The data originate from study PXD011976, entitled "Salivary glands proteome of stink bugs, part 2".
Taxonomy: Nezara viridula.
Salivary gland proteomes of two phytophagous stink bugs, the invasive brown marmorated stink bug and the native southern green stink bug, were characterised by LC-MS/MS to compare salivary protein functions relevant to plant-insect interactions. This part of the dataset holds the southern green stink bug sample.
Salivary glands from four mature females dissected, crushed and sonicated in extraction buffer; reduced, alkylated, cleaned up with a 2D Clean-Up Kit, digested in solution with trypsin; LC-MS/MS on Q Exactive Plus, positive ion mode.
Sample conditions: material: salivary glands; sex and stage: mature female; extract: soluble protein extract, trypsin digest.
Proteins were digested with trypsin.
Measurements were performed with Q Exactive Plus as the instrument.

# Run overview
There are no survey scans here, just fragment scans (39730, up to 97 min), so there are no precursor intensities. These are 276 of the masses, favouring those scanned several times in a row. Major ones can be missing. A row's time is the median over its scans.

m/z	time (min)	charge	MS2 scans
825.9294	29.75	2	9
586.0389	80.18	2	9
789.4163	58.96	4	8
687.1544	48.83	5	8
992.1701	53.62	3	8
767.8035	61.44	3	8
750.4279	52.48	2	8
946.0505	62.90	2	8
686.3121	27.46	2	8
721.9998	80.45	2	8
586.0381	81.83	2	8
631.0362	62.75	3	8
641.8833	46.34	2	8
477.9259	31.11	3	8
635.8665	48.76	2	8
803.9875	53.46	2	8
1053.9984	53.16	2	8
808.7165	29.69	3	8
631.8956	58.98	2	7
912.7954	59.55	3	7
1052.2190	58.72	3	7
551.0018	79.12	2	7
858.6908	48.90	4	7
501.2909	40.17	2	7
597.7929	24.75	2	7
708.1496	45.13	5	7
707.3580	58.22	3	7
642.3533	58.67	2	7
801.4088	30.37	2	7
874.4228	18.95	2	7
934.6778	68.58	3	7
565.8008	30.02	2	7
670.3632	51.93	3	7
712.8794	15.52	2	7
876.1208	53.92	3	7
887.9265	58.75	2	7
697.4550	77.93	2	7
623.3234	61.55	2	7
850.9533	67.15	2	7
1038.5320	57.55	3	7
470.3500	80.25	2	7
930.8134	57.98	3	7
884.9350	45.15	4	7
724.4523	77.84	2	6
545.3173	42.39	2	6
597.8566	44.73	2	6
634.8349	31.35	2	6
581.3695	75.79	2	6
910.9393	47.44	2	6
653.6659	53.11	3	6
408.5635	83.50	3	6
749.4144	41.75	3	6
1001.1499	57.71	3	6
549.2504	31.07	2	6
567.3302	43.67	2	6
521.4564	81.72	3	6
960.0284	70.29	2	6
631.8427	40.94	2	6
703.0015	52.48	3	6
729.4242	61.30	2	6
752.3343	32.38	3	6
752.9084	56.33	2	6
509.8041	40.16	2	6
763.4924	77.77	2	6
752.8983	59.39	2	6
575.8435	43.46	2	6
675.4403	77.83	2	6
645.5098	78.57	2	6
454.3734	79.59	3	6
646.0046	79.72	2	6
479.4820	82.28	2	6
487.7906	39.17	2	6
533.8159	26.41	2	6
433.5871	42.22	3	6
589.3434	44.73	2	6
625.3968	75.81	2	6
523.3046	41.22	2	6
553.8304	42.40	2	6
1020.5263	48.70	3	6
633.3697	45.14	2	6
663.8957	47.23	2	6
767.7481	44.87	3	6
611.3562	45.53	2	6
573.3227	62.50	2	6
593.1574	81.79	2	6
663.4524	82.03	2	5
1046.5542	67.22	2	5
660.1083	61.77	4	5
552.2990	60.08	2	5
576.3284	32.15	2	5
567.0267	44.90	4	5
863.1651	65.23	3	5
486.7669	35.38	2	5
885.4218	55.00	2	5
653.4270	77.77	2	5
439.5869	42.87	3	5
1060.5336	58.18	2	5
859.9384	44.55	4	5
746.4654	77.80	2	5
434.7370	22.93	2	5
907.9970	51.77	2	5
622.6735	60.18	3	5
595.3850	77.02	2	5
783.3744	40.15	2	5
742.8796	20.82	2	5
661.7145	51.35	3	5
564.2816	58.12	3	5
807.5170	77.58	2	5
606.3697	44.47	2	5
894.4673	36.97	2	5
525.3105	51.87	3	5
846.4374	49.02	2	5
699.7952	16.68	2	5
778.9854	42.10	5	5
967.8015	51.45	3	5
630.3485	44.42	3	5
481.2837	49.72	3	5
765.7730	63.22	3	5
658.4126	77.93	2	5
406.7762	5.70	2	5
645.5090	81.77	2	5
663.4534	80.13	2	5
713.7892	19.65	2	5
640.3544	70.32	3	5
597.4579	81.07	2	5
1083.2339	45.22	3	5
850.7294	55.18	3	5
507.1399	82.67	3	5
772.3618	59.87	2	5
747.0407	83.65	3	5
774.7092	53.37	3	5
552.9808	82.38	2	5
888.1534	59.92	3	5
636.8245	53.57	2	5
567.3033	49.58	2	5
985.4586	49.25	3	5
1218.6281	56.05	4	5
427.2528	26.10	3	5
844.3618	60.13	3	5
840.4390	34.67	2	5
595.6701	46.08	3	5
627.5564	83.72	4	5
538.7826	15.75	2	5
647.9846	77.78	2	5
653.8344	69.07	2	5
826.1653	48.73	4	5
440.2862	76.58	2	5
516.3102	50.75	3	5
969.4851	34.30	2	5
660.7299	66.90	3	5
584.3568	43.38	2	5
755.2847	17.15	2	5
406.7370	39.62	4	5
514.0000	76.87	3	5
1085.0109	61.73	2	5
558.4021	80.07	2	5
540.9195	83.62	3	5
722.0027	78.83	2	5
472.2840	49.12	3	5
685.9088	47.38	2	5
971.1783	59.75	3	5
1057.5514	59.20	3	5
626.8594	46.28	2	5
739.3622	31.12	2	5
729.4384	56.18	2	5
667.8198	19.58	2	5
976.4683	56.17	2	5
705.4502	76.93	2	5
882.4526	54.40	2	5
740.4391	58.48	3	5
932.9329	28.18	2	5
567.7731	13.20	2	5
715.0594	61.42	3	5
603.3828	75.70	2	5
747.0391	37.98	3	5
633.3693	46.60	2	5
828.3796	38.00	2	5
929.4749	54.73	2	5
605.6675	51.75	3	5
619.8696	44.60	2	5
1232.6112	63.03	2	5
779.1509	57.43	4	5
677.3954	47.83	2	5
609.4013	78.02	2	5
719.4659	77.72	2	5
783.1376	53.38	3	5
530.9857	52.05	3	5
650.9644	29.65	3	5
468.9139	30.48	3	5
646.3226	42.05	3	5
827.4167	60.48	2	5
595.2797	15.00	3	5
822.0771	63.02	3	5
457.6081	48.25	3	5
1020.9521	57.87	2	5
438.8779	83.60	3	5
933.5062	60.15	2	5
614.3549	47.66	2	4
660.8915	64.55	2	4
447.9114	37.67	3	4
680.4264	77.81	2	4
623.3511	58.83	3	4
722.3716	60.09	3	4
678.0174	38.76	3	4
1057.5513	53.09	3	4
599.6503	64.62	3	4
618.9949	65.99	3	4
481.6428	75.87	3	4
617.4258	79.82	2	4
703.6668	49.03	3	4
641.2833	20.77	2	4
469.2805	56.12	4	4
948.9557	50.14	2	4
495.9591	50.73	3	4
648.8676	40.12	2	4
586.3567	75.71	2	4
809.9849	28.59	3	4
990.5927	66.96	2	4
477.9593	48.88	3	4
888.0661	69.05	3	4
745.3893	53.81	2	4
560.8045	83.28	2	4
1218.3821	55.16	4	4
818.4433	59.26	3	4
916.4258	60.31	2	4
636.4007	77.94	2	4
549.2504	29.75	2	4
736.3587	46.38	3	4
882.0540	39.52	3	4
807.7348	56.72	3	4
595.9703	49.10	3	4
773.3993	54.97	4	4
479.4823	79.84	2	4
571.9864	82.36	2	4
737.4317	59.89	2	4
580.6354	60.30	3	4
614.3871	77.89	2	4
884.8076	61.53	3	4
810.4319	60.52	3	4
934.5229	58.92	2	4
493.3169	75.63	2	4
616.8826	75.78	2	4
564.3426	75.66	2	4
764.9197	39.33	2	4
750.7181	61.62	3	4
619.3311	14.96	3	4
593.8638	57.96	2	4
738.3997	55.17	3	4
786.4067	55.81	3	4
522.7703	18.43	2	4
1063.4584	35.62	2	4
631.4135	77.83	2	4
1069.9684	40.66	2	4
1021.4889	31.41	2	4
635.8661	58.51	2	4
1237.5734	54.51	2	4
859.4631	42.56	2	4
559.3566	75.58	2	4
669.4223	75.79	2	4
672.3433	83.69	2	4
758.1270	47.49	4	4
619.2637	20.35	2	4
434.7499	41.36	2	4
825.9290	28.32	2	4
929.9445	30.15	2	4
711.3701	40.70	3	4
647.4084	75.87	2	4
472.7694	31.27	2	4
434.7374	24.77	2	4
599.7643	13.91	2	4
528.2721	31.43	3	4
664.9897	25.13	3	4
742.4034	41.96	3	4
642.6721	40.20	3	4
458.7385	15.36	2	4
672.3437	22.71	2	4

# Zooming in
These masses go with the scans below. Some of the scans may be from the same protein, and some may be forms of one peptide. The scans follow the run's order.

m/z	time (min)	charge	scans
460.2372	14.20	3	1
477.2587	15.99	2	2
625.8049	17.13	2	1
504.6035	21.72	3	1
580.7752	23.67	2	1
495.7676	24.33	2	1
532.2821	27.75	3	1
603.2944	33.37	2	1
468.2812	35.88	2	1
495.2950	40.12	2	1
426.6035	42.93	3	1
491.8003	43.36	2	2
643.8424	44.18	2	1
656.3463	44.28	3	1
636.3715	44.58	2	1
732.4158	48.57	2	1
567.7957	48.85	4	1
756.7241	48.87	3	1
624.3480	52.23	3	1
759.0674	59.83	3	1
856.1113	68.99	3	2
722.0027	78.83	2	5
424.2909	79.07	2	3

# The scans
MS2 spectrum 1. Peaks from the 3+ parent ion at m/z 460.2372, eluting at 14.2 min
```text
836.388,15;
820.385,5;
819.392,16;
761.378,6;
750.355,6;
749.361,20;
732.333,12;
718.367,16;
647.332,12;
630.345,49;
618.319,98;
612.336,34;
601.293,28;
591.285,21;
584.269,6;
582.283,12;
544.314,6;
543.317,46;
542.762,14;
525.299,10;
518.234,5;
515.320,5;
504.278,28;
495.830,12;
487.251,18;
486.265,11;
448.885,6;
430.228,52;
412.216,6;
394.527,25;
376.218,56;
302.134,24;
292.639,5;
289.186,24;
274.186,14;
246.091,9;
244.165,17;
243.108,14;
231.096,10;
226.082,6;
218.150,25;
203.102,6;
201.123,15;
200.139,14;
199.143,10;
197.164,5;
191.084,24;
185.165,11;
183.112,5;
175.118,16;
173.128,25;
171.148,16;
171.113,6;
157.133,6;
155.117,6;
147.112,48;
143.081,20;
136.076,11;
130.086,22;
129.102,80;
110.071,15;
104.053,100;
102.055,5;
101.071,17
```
First choice: KTEALSMNQSAAK, 99%
Source protein: T-complex protein 1 subunit zeta (NEZAVI_LOCUS1937, A0A9P0E316)
Interpreted peaks:
147.112,y1
218.150,y2
289.186,y3
376.218,y4
504.278,y5
618.319,y6
749.361,y7
836.388,y8
430.228,b4
543.317,b5
630.345,b6
761.378,b7
129.102,y1-18
130.086,y1-17
200.139,y2-18
201.123,y2-17
486.265,y5-18
487.251,y5-17
601.293,y6-17
732.333,y7-17
412.216,b4-18
525.299,b5-18
612.336,b6-18
515.320,a5
143.081,internal AA
203.102,internal TE-28
231.096,internal TE
243.108,internal NQ
246.091,internal MN
302.134,internal TEA
101.071,Q immonium
102.055,E immonium
104.053,M immonium

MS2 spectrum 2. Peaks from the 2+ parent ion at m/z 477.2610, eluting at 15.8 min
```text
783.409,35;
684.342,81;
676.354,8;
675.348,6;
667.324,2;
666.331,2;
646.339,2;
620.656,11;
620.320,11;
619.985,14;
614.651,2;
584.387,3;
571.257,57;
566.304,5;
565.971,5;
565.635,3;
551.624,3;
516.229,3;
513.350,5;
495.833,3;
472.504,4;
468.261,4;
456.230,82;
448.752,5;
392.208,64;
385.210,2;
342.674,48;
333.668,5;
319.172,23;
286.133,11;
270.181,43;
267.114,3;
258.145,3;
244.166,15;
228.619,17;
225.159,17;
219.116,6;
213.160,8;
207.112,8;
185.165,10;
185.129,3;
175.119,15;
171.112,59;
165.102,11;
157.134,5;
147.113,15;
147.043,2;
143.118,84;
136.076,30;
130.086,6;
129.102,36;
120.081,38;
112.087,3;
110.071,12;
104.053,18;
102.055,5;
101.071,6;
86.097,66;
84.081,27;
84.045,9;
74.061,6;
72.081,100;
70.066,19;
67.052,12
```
First choice: GLVLDHGSR, 99%
Source protein: T-complex protein 1 subunit zeta (NEZAVI_LOCUS1937, A0A9P0E316)
Interpreted peaks:
175.119,y1
319.172,y3
456.230,y4
228.619,y4^2+
571.257,y5
286.133,y5^2+
684.342,y6
342.674,y6^2+
783.409,y7
392.208,y7^2+
448.752,y8^2+
171.112,b2
270.181,b3
666.331,y6-18
333.668,y6-18^2+
143.118,a2
468.261,precursor-18^2+
185.165,internal LV-28
213.160,internal LV
72.081,V immonium
86.097,L/I immonium
110.071,H immonium
112.087,R-17 immonium

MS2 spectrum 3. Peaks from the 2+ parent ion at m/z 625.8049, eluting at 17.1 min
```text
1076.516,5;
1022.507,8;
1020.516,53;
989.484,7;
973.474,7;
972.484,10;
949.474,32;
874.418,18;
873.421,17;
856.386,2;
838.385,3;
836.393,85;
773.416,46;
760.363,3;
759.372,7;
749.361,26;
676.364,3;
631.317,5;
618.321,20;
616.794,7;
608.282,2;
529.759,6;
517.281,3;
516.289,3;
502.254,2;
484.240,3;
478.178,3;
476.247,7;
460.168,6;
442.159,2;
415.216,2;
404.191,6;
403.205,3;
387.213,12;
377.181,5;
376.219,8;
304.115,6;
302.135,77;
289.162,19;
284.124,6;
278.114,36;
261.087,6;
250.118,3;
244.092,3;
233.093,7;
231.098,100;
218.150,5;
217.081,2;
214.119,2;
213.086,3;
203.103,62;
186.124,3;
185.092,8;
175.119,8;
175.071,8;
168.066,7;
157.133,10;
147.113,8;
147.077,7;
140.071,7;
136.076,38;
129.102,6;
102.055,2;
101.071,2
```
Relative to scan 1, the neutral mass is about 128.09 Da lighter. The peaks in common include scan 1's y1, y2, y4, y6, y7 and y8. Moved by the same mass: that scan's b4 to 302.135 (b3 here), b5 to 415.216 (b4 here), b6 to 502.254 (b5 here).
First choice: TEALSMNQSAAK, 99%
Source protein: T-complex protein 1 subunit zeta (NEZAVI_LOCUS1937, A0A9P0E316)
Interpreted peaks:
147.113,y1
218.150,y2
376.219,y4
618.321,y6
749.361,y7
836.393,y8
949.474,y9
1020.516,y10
231.098,b2
302.135,b3
415.216,b4
502.254,b5
129.102,y1-18
213.086,b2-18
284.124,b3-18
484.240,b5-18
203.103,a2
101.071,Q immonium
102.055,E immonium

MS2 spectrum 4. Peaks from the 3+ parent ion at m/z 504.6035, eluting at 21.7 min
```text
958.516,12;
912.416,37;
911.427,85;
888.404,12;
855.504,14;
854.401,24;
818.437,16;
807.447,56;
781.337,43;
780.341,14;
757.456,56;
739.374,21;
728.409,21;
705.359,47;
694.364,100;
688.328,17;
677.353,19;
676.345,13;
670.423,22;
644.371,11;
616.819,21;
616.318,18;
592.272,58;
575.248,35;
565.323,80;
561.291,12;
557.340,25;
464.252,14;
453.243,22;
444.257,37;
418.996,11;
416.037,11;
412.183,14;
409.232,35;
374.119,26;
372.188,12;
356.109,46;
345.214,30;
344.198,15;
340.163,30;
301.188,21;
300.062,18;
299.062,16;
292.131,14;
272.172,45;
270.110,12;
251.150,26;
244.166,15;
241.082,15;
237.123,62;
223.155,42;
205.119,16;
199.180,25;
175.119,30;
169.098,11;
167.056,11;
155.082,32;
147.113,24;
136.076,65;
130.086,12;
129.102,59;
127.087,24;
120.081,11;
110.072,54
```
First choice: KADNYIIEGVHPR, 99%
Source protein: T-complex protein 1 subunit zeta (NEZAVI_LOCUS1937, A0A9P0E316)
Interpreted peaks:
175.119,y1
272.172,y2
409.232,y3
205.119,y3^2+
565.323,y5
694.364,y6
807.447,y7
592.272,b5
705.359,b6
818.437,b7
412.183,b4-17
575.248,b5-17
688.328,b6-17
110.072,H immonium
136.076,Y immonium

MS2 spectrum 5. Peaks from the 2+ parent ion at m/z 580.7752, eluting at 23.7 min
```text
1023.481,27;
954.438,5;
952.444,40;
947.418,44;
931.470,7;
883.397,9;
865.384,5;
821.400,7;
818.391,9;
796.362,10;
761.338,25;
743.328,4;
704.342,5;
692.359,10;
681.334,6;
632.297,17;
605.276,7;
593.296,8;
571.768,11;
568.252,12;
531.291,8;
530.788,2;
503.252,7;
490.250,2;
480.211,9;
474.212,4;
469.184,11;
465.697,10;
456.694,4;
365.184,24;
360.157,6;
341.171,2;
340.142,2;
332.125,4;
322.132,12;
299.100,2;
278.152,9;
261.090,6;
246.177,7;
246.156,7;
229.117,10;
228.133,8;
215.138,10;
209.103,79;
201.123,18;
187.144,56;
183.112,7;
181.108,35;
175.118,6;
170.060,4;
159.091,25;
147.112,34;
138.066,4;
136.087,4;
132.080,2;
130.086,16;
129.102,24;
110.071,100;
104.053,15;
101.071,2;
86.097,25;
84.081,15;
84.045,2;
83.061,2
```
First choice: HAMEVLDSMK, 99%
Source protein: T-complex protein 1 subunit zeta (NEZAVI_LOCUS1937, A0A9P0E316)
Interpreted peaks:
147.112,y1
278.152,y2
365.184,y3
480.211,y4
593.296,y5
692.359,y6
821.400,y7
952.444,y8
1023.481,y9
209.103,b2
340.142,b3
469.184,b4
568.252,b5
681.334,b6
341.171,b6^2+
796.362,b7
883.397,b8
129.102,y1-18
130.086,y1-17
322.132,b3-18
865.384,b8-18
181.108,a2
571.768,precursor-18^2+
201.123,internal EV-28
229.117,internal EV
261.090,internal ME
332.125,internal AME
360.157,internal MEV
84.045,E-18 immonium
84.081,K-17 immonium
86.097,L/I immonium
104.053,M immonium
110.071,H immonium
Probably mixed in: TLWEEQEAR (2+), giving y1 175.118, b2 215.138, y2 246.156, y4 503.252, y5 632.297, y6 761.338, y7 947.418

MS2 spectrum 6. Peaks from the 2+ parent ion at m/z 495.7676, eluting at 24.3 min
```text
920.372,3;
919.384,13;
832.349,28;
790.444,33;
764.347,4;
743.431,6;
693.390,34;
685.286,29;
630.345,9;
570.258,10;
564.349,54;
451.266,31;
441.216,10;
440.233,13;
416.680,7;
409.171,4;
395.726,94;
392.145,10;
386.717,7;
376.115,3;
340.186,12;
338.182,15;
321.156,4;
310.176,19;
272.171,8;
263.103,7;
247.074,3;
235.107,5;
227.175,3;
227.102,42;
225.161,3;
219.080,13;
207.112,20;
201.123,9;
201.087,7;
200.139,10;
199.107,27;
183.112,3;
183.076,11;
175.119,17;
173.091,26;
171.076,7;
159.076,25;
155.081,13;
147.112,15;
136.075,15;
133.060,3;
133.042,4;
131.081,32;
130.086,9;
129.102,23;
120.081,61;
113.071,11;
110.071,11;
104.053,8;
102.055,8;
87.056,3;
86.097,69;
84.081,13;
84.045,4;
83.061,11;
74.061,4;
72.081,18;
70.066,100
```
First choice: EAPEIIYR, 99%
Source protein: TOG domain-containing protein (NEZAVI_LOCUS11281, A0A9P0HI52)
Interpreted peaks:
175.119,y1
338.182,y2
451.266,y3
564.349,y4
693.390,y5
790.444,y6
395.726,y6^2+
201.087,b2
321.156,y2-17
386.717,y6-18^2+
183.076,b2-18
409.171,b4-18
102.055,a1
173.091,a2
199.107,internal PE-28
227.102,internal PE
227.175,internal II
340.186,internal PEI
70.066,P immonium
84.045,E-18 immonium
86.097,L/I immonium
136.075,Y immonium
Probably mixed in: ASFDEMYK (2+), giving y1 147.112, b2 159.076, y2 310.176, y3 441.216, y4 570.258, y5 685.286, y6 832.349, y7 919.384

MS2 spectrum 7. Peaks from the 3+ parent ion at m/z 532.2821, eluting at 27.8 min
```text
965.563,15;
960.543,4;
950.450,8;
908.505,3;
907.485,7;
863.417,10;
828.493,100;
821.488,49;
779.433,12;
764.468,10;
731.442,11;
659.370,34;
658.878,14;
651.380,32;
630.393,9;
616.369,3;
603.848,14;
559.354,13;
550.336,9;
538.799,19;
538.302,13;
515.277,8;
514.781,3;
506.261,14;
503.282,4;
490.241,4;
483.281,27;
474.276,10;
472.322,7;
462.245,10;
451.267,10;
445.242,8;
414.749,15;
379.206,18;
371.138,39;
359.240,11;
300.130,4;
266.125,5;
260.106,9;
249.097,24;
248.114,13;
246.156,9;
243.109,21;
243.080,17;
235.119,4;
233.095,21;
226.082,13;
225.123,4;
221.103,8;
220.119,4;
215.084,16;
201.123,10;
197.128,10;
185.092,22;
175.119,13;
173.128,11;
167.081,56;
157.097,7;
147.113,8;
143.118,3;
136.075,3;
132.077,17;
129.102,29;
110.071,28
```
First choice: EMQIQHPTASLIAR, 99%
Source protein: T-complex protein 1 subunit zeta (NEZAVI_LOCUS1937, A0A9P0E316)
Interpreted peaks:
175.119,y1
246.156,y2
359.240,y3
472.322,y4
559.354,y5
630.393,y6
731.442,y7
828.493,y8
414.749,y8^2+
965.563,y9
483.281,y9^2+
603.848,y11^2+
474.276,y9-18^2+
538.302,y10-18^2+
538.799,y10-17^2+
658.878,y12-18^2+
659.370,y12-17^2+
243.080,b2-18
371.138,b3-18
233.095,a2
173.128,internal SL-28
201.123,internal SL
235.119,internal HP
260.106,internal MQ
266.125,internal QH
379.206,internal IQH
110.071,H immonium

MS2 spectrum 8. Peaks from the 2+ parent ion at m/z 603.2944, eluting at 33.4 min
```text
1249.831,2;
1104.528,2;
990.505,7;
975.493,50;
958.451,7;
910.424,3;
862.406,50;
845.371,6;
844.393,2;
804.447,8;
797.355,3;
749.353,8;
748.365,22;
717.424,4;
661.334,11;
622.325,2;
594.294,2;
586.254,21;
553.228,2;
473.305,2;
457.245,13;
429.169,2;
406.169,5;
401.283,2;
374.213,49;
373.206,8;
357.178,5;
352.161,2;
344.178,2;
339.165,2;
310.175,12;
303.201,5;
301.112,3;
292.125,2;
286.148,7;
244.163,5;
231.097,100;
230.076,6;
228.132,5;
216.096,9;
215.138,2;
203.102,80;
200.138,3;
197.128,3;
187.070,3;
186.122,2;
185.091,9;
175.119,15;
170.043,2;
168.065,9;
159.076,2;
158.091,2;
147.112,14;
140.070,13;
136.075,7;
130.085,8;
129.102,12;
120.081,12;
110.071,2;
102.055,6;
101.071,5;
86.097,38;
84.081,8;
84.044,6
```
First choice: TEINSGFFYK, 99%
Source protein: T-complex protein 1 subunit zeta (NEZAVI_LOCUS1937, A0A9P0E316)
Interpreted peaks:
147.112,y1
310.175,y2
457.245,y3
661.334,y5
748.365,y6
862.406,y7
975.493,y8
1104.528,y9
231.097,b2
344.178,b3
749.353,b7
129.102,y1-18
130.085,y1-17
844.393,y7-18
845.371,y7-17
958.451,y8-17
203.102,a2
594.294,precursor-18^2+
200.138,internal IN-28
228.132,internal IN
339.165,internal EIN-18
357.178,internal EIN
406.169,internal NSGF
84.044,E-18 immonium
84.081,K-17 immonium
86.097,L/I immonium
102.055,E immonium
120.081,F immonium
136.075,Y immonium

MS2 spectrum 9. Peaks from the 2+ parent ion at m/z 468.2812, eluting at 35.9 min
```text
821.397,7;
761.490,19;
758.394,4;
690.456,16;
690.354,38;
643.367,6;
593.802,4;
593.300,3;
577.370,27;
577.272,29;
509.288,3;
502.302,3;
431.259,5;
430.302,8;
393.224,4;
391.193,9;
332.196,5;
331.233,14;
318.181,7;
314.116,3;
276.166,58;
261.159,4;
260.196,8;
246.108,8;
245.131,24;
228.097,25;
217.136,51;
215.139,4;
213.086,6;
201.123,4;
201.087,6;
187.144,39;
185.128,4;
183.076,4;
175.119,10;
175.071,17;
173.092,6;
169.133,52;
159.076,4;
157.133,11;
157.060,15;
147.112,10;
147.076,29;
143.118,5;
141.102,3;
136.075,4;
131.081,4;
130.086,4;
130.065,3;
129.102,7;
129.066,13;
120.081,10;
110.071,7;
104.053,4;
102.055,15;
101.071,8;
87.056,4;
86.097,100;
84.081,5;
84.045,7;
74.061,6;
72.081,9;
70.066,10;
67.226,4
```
First choice: SSALFVALK, 99%
Source protein: TOG domain-containing protein (NEZAVI_LOCUS11281, A0A9P0HI52)
Interpreted peaks:
147.112,y1
260.196,y2
331.233,y3
430.302,y4
577.370,y5
690.456,y6
761.490,y7
175.071,b2
246.108,b3
129.102,y1-18
130.086,y1-17
157.060,b2-18
228.097,b3-18
147.076,a2
318.181,internal FVA
332.196,internal ALF
72.081,V immonium
84.081,K-17 immonium
86.097,L/I immonium
120.081,F immonium
Probably mixed in: LMIWDTR (2+), giving y1 175.119, b2 245.131, y2 276.166, y3 391.193, y4 577.272, y5 690.354, y6 821.397

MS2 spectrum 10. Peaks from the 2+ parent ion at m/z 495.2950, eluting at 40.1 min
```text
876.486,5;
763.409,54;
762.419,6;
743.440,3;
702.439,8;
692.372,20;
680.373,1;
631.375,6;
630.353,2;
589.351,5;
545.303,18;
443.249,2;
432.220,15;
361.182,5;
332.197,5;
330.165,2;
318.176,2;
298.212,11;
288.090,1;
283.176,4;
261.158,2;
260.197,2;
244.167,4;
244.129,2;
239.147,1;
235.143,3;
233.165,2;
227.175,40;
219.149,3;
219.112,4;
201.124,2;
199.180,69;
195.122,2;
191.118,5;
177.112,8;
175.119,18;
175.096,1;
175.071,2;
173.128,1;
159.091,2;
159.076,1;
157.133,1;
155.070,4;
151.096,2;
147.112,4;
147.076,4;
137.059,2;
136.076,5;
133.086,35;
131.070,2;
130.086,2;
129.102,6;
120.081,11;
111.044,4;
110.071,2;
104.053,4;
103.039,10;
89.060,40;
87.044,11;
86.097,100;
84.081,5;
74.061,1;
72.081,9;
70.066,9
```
First choice: LLAFLAADR, 99%
Source protein: TOG domain-containing protein (NEZAVI_LOCUS11281, A0A9P0HI52)
Interpreted peaks:
175.119,y1
361.182,y3
432.220,y4
545.303,y5
692.372,y6
763.409,y7
876.486,y8
227.175,b2
298.212,b3
199.180,a2
191.118,internal AF-28
219.112,internal AF
233.165,internal FL-28
261.158,internal FL
332.197,internal LAF
86.097,L/I immonium
120.081,F immonium

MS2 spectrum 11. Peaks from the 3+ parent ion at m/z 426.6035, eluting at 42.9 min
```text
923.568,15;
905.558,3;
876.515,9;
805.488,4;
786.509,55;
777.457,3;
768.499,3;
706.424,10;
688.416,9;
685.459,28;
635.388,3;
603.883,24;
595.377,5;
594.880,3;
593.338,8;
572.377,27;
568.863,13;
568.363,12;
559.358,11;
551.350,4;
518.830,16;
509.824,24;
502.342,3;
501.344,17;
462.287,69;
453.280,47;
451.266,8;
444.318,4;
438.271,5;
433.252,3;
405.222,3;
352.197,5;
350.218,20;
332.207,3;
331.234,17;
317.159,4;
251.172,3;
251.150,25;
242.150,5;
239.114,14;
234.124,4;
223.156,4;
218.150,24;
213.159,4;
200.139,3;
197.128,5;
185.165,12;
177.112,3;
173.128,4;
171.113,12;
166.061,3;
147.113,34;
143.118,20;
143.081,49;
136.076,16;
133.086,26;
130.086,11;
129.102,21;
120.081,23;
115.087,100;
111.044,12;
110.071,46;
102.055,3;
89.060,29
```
First choice: AAVLHTLAGLLAK, 99%
Source protein: TOG domain-containing protein (NEZAVI_LOCUS11281, A0A9P0HI52)
Interpreted peaks:
147.113,y1
218.150,y2
331.234,y3
444.318,y4
501.344,y5
251.172,y5^2+
572.377,y6
685.459,y7
786.509,y8
923.568,y9
462.287,y9^2+
518.830,y10^2+
568.363,y11^2+
603.883,y12^2+
143.081,b2
242.150,b3
593.338,b6
706.424,b7
777.457,b8
129.102,y1-18
130.086,y1-17
200.139,y2-18
768.499,y8-18
905.558,y9-18
453.280,y9-18^2+
509.824,y10-18^2+
559.358,y11-18^2+
594.880,y12-18^2+
688.416,b7-18
115.087,a2
143.118,internal AV-28
171.113,internal AV
185.165,internal VL-28
213.159,internal VL
223.156,internal LH-28
239.114,internal HT
251.150,internal LH
350.218,internal VLH
352.197,internal LHT
451.266,internal VLHT
110.071,H immonium
568.863,y11^2+ M+1

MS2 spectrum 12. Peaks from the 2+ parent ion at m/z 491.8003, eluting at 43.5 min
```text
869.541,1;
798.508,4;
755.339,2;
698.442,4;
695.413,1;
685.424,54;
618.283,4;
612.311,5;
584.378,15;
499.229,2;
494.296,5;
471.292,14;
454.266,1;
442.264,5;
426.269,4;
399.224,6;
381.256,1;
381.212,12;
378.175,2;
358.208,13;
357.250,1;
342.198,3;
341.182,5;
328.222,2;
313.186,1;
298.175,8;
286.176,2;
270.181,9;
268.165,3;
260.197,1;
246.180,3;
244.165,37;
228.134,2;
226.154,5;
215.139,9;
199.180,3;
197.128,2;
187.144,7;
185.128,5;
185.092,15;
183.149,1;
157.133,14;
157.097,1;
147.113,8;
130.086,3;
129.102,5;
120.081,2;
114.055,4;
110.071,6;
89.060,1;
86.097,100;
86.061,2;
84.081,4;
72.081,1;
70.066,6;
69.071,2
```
First choice: (ac)-AAITLLNPK, 99%
Source protein: T-complex protein 1 subunit zeta (NEZAVI_LOCUS1937, A0A9P0E316)
Interpreted peaks:
147.113,y1
244.165,y2
358.208,y3
471.292,y4
584.378,y5
685.424,y6
798.508,y7
869.541,y8
114.055,b1
185.092,b2
298.175,b3
399.224,b4
129.102,y1-18
130.086,y1-17
226.154,y2-18
341.182,y3-17
454.266,y4-17
426.269,y8-18^2+
381.212,b4-18
494.296,b5-18
86.061,a1
157.097,a2
270.181,a3
157.133,internal AI-28
185.128,internal AI
187.144,internal IT-28
197.128,internal IT-18
215.139,internal IT
228.134,internal LN
268.165,internal AIT-18
286.176,internal AIT
328.222,internal ITL
442.264,internal TLLN
70.066,P immonium
84.081,K-17 immonium
86.097,L/I immonium

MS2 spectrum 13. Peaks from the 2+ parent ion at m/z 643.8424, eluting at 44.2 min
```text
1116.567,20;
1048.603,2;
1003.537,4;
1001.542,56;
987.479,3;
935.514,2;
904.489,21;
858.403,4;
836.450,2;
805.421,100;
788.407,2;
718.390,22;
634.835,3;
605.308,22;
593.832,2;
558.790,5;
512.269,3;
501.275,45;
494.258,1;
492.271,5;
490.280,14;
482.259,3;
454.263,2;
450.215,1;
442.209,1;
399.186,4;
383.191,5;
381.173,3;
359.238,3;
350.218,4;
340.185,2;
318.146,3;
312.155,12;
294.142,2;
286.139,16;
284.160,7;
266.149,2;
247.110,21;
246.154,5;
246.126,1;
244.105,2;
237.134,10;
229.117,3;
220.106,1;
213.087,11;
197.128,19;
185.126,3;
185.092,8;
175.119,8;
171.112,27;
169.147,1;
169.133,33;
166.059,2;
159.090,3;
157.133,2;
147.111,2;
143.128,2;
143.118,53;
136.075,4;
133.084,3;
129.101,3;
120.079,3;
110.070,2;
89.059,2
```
First choice: GIDPVSLDMLAR, 99%
Source protein: T-complex protein 1 subunit zeta (NEZAVI_LOCUS1937, A0A9P0E316)
Interpreted peaks:
175.119,y1
246.154,y2
359.238,y3
490.280,y4
605.308,y5
718.390,y6
805.421,y7
904.489,y8
1001.542,y9
501.275,y9^2+
1116.567,y10
558.790,y10^2+
171.112,b2
286.139,b3
383.191,b4
482.259,b5
492.271,y9-18^2+
143.118,a2
454.263,a5
634.835,precursor-18^2+
157.133,internal LA-28
169.133,internal PV-28
185.092,internal DP-28
185.126,internal LA
197.128,internal PV
213.087,internal DP
229.117,internal ID
266.149,internal PVS-18
284.160,internal PVS
312.155,internal DPV
399.186,internal DPVS
512.269,internal PVSLD
Probably mixed in: VHLVGLDIFSGK (2+), giving y1 147.111, b2 237.134, b3 350.218, y8 836.450, y9 935.514, y10 1048.603

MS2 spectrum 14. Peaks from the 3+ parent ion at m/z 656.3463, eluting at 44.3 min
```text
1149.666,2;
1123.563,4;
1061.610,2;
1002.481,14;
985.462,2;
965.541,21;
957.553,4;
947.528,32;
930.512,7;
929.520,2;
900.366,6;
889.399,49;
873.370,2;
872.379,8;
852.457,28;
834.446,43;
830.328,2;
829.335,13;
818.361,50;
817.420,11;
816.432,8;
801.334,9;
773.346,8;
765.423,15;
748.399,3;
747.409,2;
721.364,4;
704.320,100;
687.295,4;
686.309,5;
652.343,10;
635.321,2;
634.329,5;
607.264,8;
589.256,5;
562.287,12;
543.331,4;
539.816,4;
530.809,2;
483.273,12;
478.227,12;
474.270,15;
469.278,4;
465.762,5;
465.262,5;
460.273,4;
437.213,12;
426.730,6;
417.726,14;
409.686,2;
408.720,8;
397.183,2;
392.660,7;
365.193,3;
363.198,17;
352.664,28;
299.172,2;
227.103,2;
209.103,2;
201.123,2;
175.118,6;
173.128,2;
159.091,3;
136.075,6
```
First choice: QVHSSLLSLLANPEDSTR, 99%
Source protein: TOG domain-containing protein (NEZAVI_LOCUS11281, A0A9P0HI52)
Interpreted peaks:
175.118,y1
363.198,y3
478.227,y4
607.264,y5
704.320,y6
352.664,y6^2+
818.361,y7
409.686,y7^2+
889.399,y8
1002.481,y9
365.193,b3
652.343,b6
765.423,b7
852.457,b8
426.730,b8^2+
965.541,b9
483.273,b9^2+
539.816,b10^2+
1149.666,b11
589.256,y5-18
686.309,y6-18
687.295,y6-17
801.334,y7-17
872.379,y8-17
985.462,y9-17
634.329,b6-18
635.321,b6-17
747.409,b7-18
748.399,b7-17
834.446,b8-18
417.726,b8-18^2+
947.528,b9-18
474.270,b9-18^2+
530.809,b10-18^2+
173.128,internal SL-28
201.123,internal SL
227.103,internal PE
299.172,internal LAN

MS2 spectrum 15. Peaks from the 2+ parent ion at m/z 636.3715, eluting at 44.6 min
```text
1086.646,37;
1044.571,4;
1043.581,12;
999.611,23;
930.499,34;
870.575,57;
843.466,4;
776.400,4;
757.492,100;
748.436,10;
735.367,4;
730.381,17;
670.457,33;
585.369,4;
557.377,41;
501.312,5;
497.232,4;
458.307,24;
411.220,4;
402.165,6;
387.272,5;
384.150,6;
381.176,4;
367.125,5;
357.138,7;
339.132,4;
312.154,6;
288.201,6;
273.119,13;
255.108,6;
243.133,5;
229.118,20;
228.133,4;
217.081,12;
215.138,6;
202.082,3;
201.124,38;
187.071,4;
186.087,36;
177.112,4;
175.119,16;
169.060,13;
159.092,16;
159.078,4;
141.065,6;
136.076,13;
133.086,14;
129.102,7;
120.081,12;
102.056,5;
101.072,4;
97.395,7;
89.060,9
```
First choice: ANSELSLVAVLR, 99%
Source protein: TOG domain-containing protein (NEZAVI_LOCUS11281, A0A9P0HI52)
Interpreted peaks:
175.119,y1
288.201,y2
387.272,y3
458.307,y4
557.377,y5
670.457,y6
757.492,y7
870.575,y8
999.611,y9
1086.646,y10
186.087,b2
273.119,b3
402.165,b4
169.060,b2-17
255.108,b3-18
384.150,b4-18
497.232,b5-18
201.124,internal LS
202.082,internal NS
215.138,internal EL-28
217.081,internal SE
243.133,internal EL
102.056,E immonium

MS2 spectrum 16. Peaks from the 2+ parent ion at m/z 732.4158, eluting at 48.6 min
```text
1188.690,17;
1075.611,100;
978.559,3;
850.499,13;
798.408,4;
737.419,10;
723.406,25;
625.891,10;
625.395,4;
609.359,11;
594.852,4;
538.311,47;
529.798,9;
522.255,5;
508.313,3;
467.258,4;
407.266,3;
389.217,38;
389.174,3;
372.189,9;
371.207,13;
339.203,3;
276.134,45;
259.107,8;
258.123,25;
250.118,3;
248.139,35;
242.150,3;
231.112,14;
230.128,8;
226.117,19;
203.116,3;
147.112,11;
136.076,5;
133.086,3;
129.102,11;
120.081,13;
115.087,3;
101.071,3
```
First choice: QFLPQLQTTFLK, 99%
Source protein: TOG domain-containing protein (NEZAVI_LOCUS11281, A0A9P0HI52)
Interpreted peaks:
147.112,y1
407.266,y3
508.313,y4
609.359,y5
737.419,y6
850.499,y7
978.559,y8
1075.611,y9
538.311,y9^2+
1188.690,y10
594.852,y10^2+
276.134,b2
389.217,b3
129.102,y1-18
529.798,y9-17^2+
258.123,b2-18
259.107,b2-17
371.207,b3-18
372.189,b3-17
101.071,a1
248.139,a2
723.406,precursor-18^2+
226.117,internal PQ
242.150,internal QL
339.203,internal LPQ
467.258,internal PQLQ
120.081,F immonium

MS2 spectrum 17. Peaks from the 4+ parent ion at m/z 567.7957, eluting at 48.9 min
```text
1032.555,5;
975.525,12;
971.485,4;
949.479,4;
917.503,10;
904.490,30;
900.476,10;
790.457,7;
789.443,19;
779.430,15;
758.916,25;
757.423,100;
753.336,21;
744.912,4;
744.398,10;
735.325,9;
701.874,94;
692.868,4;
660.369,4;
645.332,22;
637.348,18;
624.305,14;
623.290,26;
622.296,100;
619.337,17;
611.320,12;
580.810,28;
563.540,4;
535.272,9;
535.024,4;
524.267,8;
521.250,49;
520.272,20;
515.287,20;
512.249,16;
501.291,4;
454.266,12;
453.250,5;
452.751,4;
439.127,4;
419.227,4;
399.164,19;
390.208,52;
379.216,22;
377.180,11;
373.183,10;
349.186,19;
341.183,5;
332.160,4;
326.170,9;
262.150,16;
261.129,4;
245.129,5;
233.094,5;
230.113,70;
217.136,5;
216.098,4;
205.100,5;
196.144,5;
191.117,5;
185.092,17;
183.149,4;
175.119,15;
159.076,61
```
First choice: LPDKPLDLHMIEIMTMQSR, 99%
Source protein: T-complex protein 1 subunit zeta (NEZAVI_LOCUS1937, A0A9P0E316)
Interpreted peaks:
175.119,y1
262.150,y2
390.208,y3
521.250,y4
261.129,y4^2+
622.296,y5
753.336,y6
326.170,b3
454.266,b4
779.430,b7
515.287,b9^2+
580.810,b10^2+
637.348,b11^2+
701.874,b12^2+
373.183,y3-17
735.325,y6-18
692.868,b12-18^2+
183.149,a2
563.540,precursor-17^4+
205.100,internal MT-28
216.098,internal QS
217.136,internal MI-28
233.094,internal MT
245.129,internal MI
341.183,internal PDK
Probably mixed in: TGAFPWDLVK (2+), giving b2 159.076, b3 230.113, b4 377.180, y5 660.369, y6 757.423, y7 904.490, y8 975.525, y9 1032.555

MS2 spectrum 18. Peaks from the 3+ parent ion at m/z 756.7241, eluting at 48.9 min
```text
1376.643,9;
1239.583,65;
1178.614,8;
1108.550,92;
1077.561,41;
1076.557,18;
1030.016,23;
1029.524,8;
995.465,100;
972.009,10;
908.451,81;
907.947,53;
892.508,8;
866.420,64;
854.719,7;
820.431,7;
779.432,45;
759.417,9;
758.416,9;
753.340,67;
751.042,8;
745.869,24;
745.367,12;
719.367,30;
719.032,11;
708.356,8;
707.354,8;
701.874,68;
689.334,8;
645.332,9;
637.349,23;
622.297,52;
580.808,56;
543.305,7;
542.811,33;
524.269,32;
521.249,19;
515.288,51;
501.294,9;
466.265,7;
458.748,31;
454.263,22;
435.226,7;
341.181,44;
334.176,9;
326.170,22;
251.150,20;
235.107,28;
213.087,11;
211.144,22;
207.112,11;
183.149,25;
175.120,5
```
Same neutral mass as scan 17, in a different charge state and at about the same time. The peaks in common include scan 17's b9^2+, b10^2+, b11^2+, b12^2+, y1, y4, y5 and y6.
First choice: LPDKPLDLHMIEIMTMQSR, 99%
Source protein: T-complex protein 1 subunit zeta (NEZAVI_LOCUS1937, A0A9P0E316)
Interpreted peaks:
175.120,y1
521.249,y4
622.297,y5
753.340,y6
866.420,y7
995.465,y8
1108.550,y9
1239.583,y10
1376.643,y11
745.367,y12^2+
907.947,y15^2+
972.009,y16^2+
1029.524,y17^2+
211.144,b2
326.170,b3
454.263,b4
779.432,b7
892.508,b8
515.288,b9^2+
580.808,b10^2+
637.349,b11^2+
701.874,b12^2+
758.416,b13^2+
183.149,a2
751.042,precursor-17^3+
213.087,internal PD
251.150,internal LH
341.181,internal PDK
707.354,internal PLDLHM
908.451,y15^2+ M+1

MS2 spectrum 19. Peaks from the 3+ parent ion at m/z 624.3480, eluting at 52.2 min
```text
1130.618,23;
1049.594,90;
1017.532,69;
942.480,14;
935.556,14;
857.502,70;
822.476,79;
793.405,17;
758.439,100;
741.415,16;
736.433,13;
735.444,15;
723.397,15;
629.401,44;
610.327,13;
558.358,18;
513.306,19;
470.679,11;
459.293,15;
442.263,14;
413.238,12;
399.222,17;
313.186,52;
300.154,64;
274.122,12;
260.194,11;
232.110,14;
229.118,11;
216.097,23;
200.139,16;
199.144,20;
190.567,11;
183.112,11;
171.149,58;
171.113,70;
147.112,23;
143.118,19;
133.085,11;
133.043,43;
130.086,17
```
First choice: VAEVLTQIC(cam)VEAVQAIK, 99%
Source protein: T-complex protein 1 subunit zeta (NEZAVI_LOCUS1937, A0A9P0E316)
Interpreted peaks:
147.112,y1
260.194,y2
459.293,y4
558.358,y5
629.401,y6
758.439,y7
857.502,y8
1017.532,y9
1130.618,y10
171.113,b2
300.154,b3
399.222,b4
741.415,b7
130.086,y1-17
442.263,y4-17
723.397,b7-18
143.118,a2
229.118,internal EV
274.122,internal IC(cam)
313.186,internal QAI
413.238,internal AEVL
133.043,C(cam) immonium

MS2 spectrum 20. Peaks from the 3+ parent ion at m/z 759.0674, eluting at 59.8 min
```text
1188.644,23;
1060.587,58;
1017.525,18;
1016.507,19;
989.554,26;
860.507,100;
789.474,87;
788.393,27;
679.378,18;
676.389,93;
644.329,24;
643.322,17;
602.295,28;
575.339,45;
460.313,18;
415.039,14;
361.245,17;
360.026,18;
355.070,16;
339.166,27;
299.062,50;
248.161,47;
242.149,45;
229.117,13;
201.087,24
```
First choice: LQSC(cam)LSVLDAGAAEALTDVITK, 99%
Source protein: TOG domain-containing protein (NEZAVI_LOCUS11281, A0A9P0HI52)
Interpreted peaks:
248.161,y2
361.245,y3
460.313,y4
575.339,y5
676.389,y6
789.474,y7
860.507,y8
989.554,y9
1060.587,y10
1188.644,y12
1017.525,y20^2+
242.149,b2
602.295,b5
788.393,b7
1016.507,b9
201.087,internal AE
229.117,internal LD

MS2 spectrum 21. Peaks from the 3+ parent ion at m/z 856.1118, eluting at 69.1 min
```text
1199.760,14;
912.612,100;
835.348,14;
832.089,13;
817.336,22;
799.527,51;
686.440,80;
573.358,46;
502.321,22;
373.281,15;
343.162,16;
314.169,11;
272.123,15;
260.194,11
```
First choice: TSTAMDDITGDGTTSTVLLIAELLK, 90%
Source protein: T-complex protein 1 subunit zeta (NEZAVI_LOCUS1937, A0A9P0E316)
Interpreted peaks:
260.194,y2
373.281,y3
502.321,y4
573.358,y5
686.440,y6
799.527,y7
912.612,y8
1199.760,y11
835.348,b8
272.123,b3-18
343.162,b4-18
817.336,b8-18
314.169,internal IAE

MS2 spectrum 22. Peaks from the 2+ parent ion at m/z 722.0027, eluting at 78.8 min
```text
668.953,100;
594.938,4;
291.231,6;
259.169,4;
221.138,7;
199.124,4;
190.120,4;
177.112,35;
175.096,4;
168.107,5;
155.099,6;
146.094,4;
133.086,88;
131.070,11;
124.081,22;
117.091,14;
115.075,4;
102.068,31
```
First choice: unassigned

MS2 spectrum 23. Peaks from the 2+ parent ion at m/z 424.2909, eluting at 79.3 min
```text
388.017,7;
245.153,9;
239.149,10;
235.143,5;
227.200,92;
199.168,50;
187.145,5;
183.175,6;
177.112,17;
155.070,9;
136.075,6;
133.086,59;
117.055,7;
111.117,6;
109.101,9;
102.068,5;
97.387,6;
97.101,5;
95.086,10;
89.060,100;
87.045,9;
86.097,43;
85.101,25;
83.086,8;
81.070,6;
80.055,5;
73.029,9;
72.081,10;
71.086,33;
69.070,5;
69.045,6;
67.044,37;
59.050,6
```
First choice: no peptide assigned

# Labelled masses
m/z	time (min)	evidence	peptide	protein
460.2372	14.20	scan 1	KTEALSMNQSAAK	T-complex protein 1 subunit zeta (A0A9P0E316)
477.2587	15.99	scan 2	GLVLDHGSR	T-complex protein 1 subunit zeta (A0A9P0E316)
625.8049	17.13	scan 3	TEALSMNQSAAK	T-complex protein 1 subunit zeta (A0A9P0E316)
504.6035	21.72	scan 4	KADNYIIEGVHPR	T-complex protein 1 subunit zeta (A0A9P0E316)
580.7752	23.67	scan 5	HAMEVLDSMK	T-complex protein 1 subunit zeta (A0A9P0E316)
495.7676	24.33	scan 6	EAPEIIYR	TOG domain-containing protein (A0A9P0HI52)
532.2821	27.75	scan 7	EMQIQHPTASLIAR	T-complex protein 1 subunit zeta (A0A9P0E316)
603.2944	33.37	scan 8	TEINSGFFYK	T-complex protein 1 subunit zeta (A0A9P0E316)
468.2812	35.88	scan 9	SSALFVALK	TOG domain-containing protein (A0A9P0HI52)
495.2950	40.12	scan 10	LLAFLAADR	TOG domain-containing protein (A0A9P0HI52)
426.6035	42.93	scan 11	AAVLHTLAGLLAK	TOG domain-containing protein (A0A9P0HI52)
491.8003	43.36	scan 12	(ac)-AAITLLNPK	T-complex protein 1 subunit zeta (A0A9P0E316)
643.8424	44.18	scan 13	GIDPVSLDMLAR	T-complex protein 1 subunit zeta (A0A9P0E316)
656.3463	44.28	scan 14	QVHSSLLSLLANPEDSTR	TOG domain-containing protein (A0A9P0HI52)
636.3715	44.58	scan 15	ANSELSLVAVLR	TOG domain-containing protein (A0A9P0HI52)
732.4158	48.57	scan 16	QFLPQLQTTFLK	TOG domain-containing protein (A0A9P0HI52)
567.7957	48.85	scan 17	LPDKPLDLHMIEIMTMQSR	T-complex protein 1 subunit zeta (A0A9P0E316)
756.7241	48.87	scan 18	LPDKPLDLHMIEIMTMQSR	T-complex protein 1 subunit zeta (A0A9P0E316)
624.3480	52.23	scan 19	VAEVLTQIC(cam)VEAVQAIK	T-complex protein 1 subunit zeta (A0A9P0E316)
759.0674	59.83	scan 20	LQSC(cam)LSVLDAGAAEALTDVITK	TOG domain-containing protein (A0A9P0HI52)
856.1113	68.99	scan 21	TSTAMDDITGDGTTSTVLLIAELLK	T-complex protein 1 subunit zeta (A0A9P0E316)
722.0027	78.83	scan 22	no label	-
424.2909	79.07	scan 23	no label	-

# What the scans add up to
- Scans 1, 2, 3, 4, 5, 7, 8, 12, 13, 17, 18, 19 and 21: 12 peptides of T-complex protein 1 subunit zeta (NEZAVI_LOCUS1937, A0A9P0E316). These scans cover residues 2-10, 16-28, 66-117, 129-138, 165-200, 210-218, 243-252 and 297-308 of its 531 residues.
- Scans 6, 9, 10, 11, 14, 15, 16 and 20: 8 peptides of TOG domain-containing protein (NEZAVI_LOCUS11281, A0A9P0HI52). These scans cover residues 2303-2315, 2322-2333, 2405-2422, 2465-2481, 2492-2500, 2586-2597 and 2605-2626 of its 2648 residues.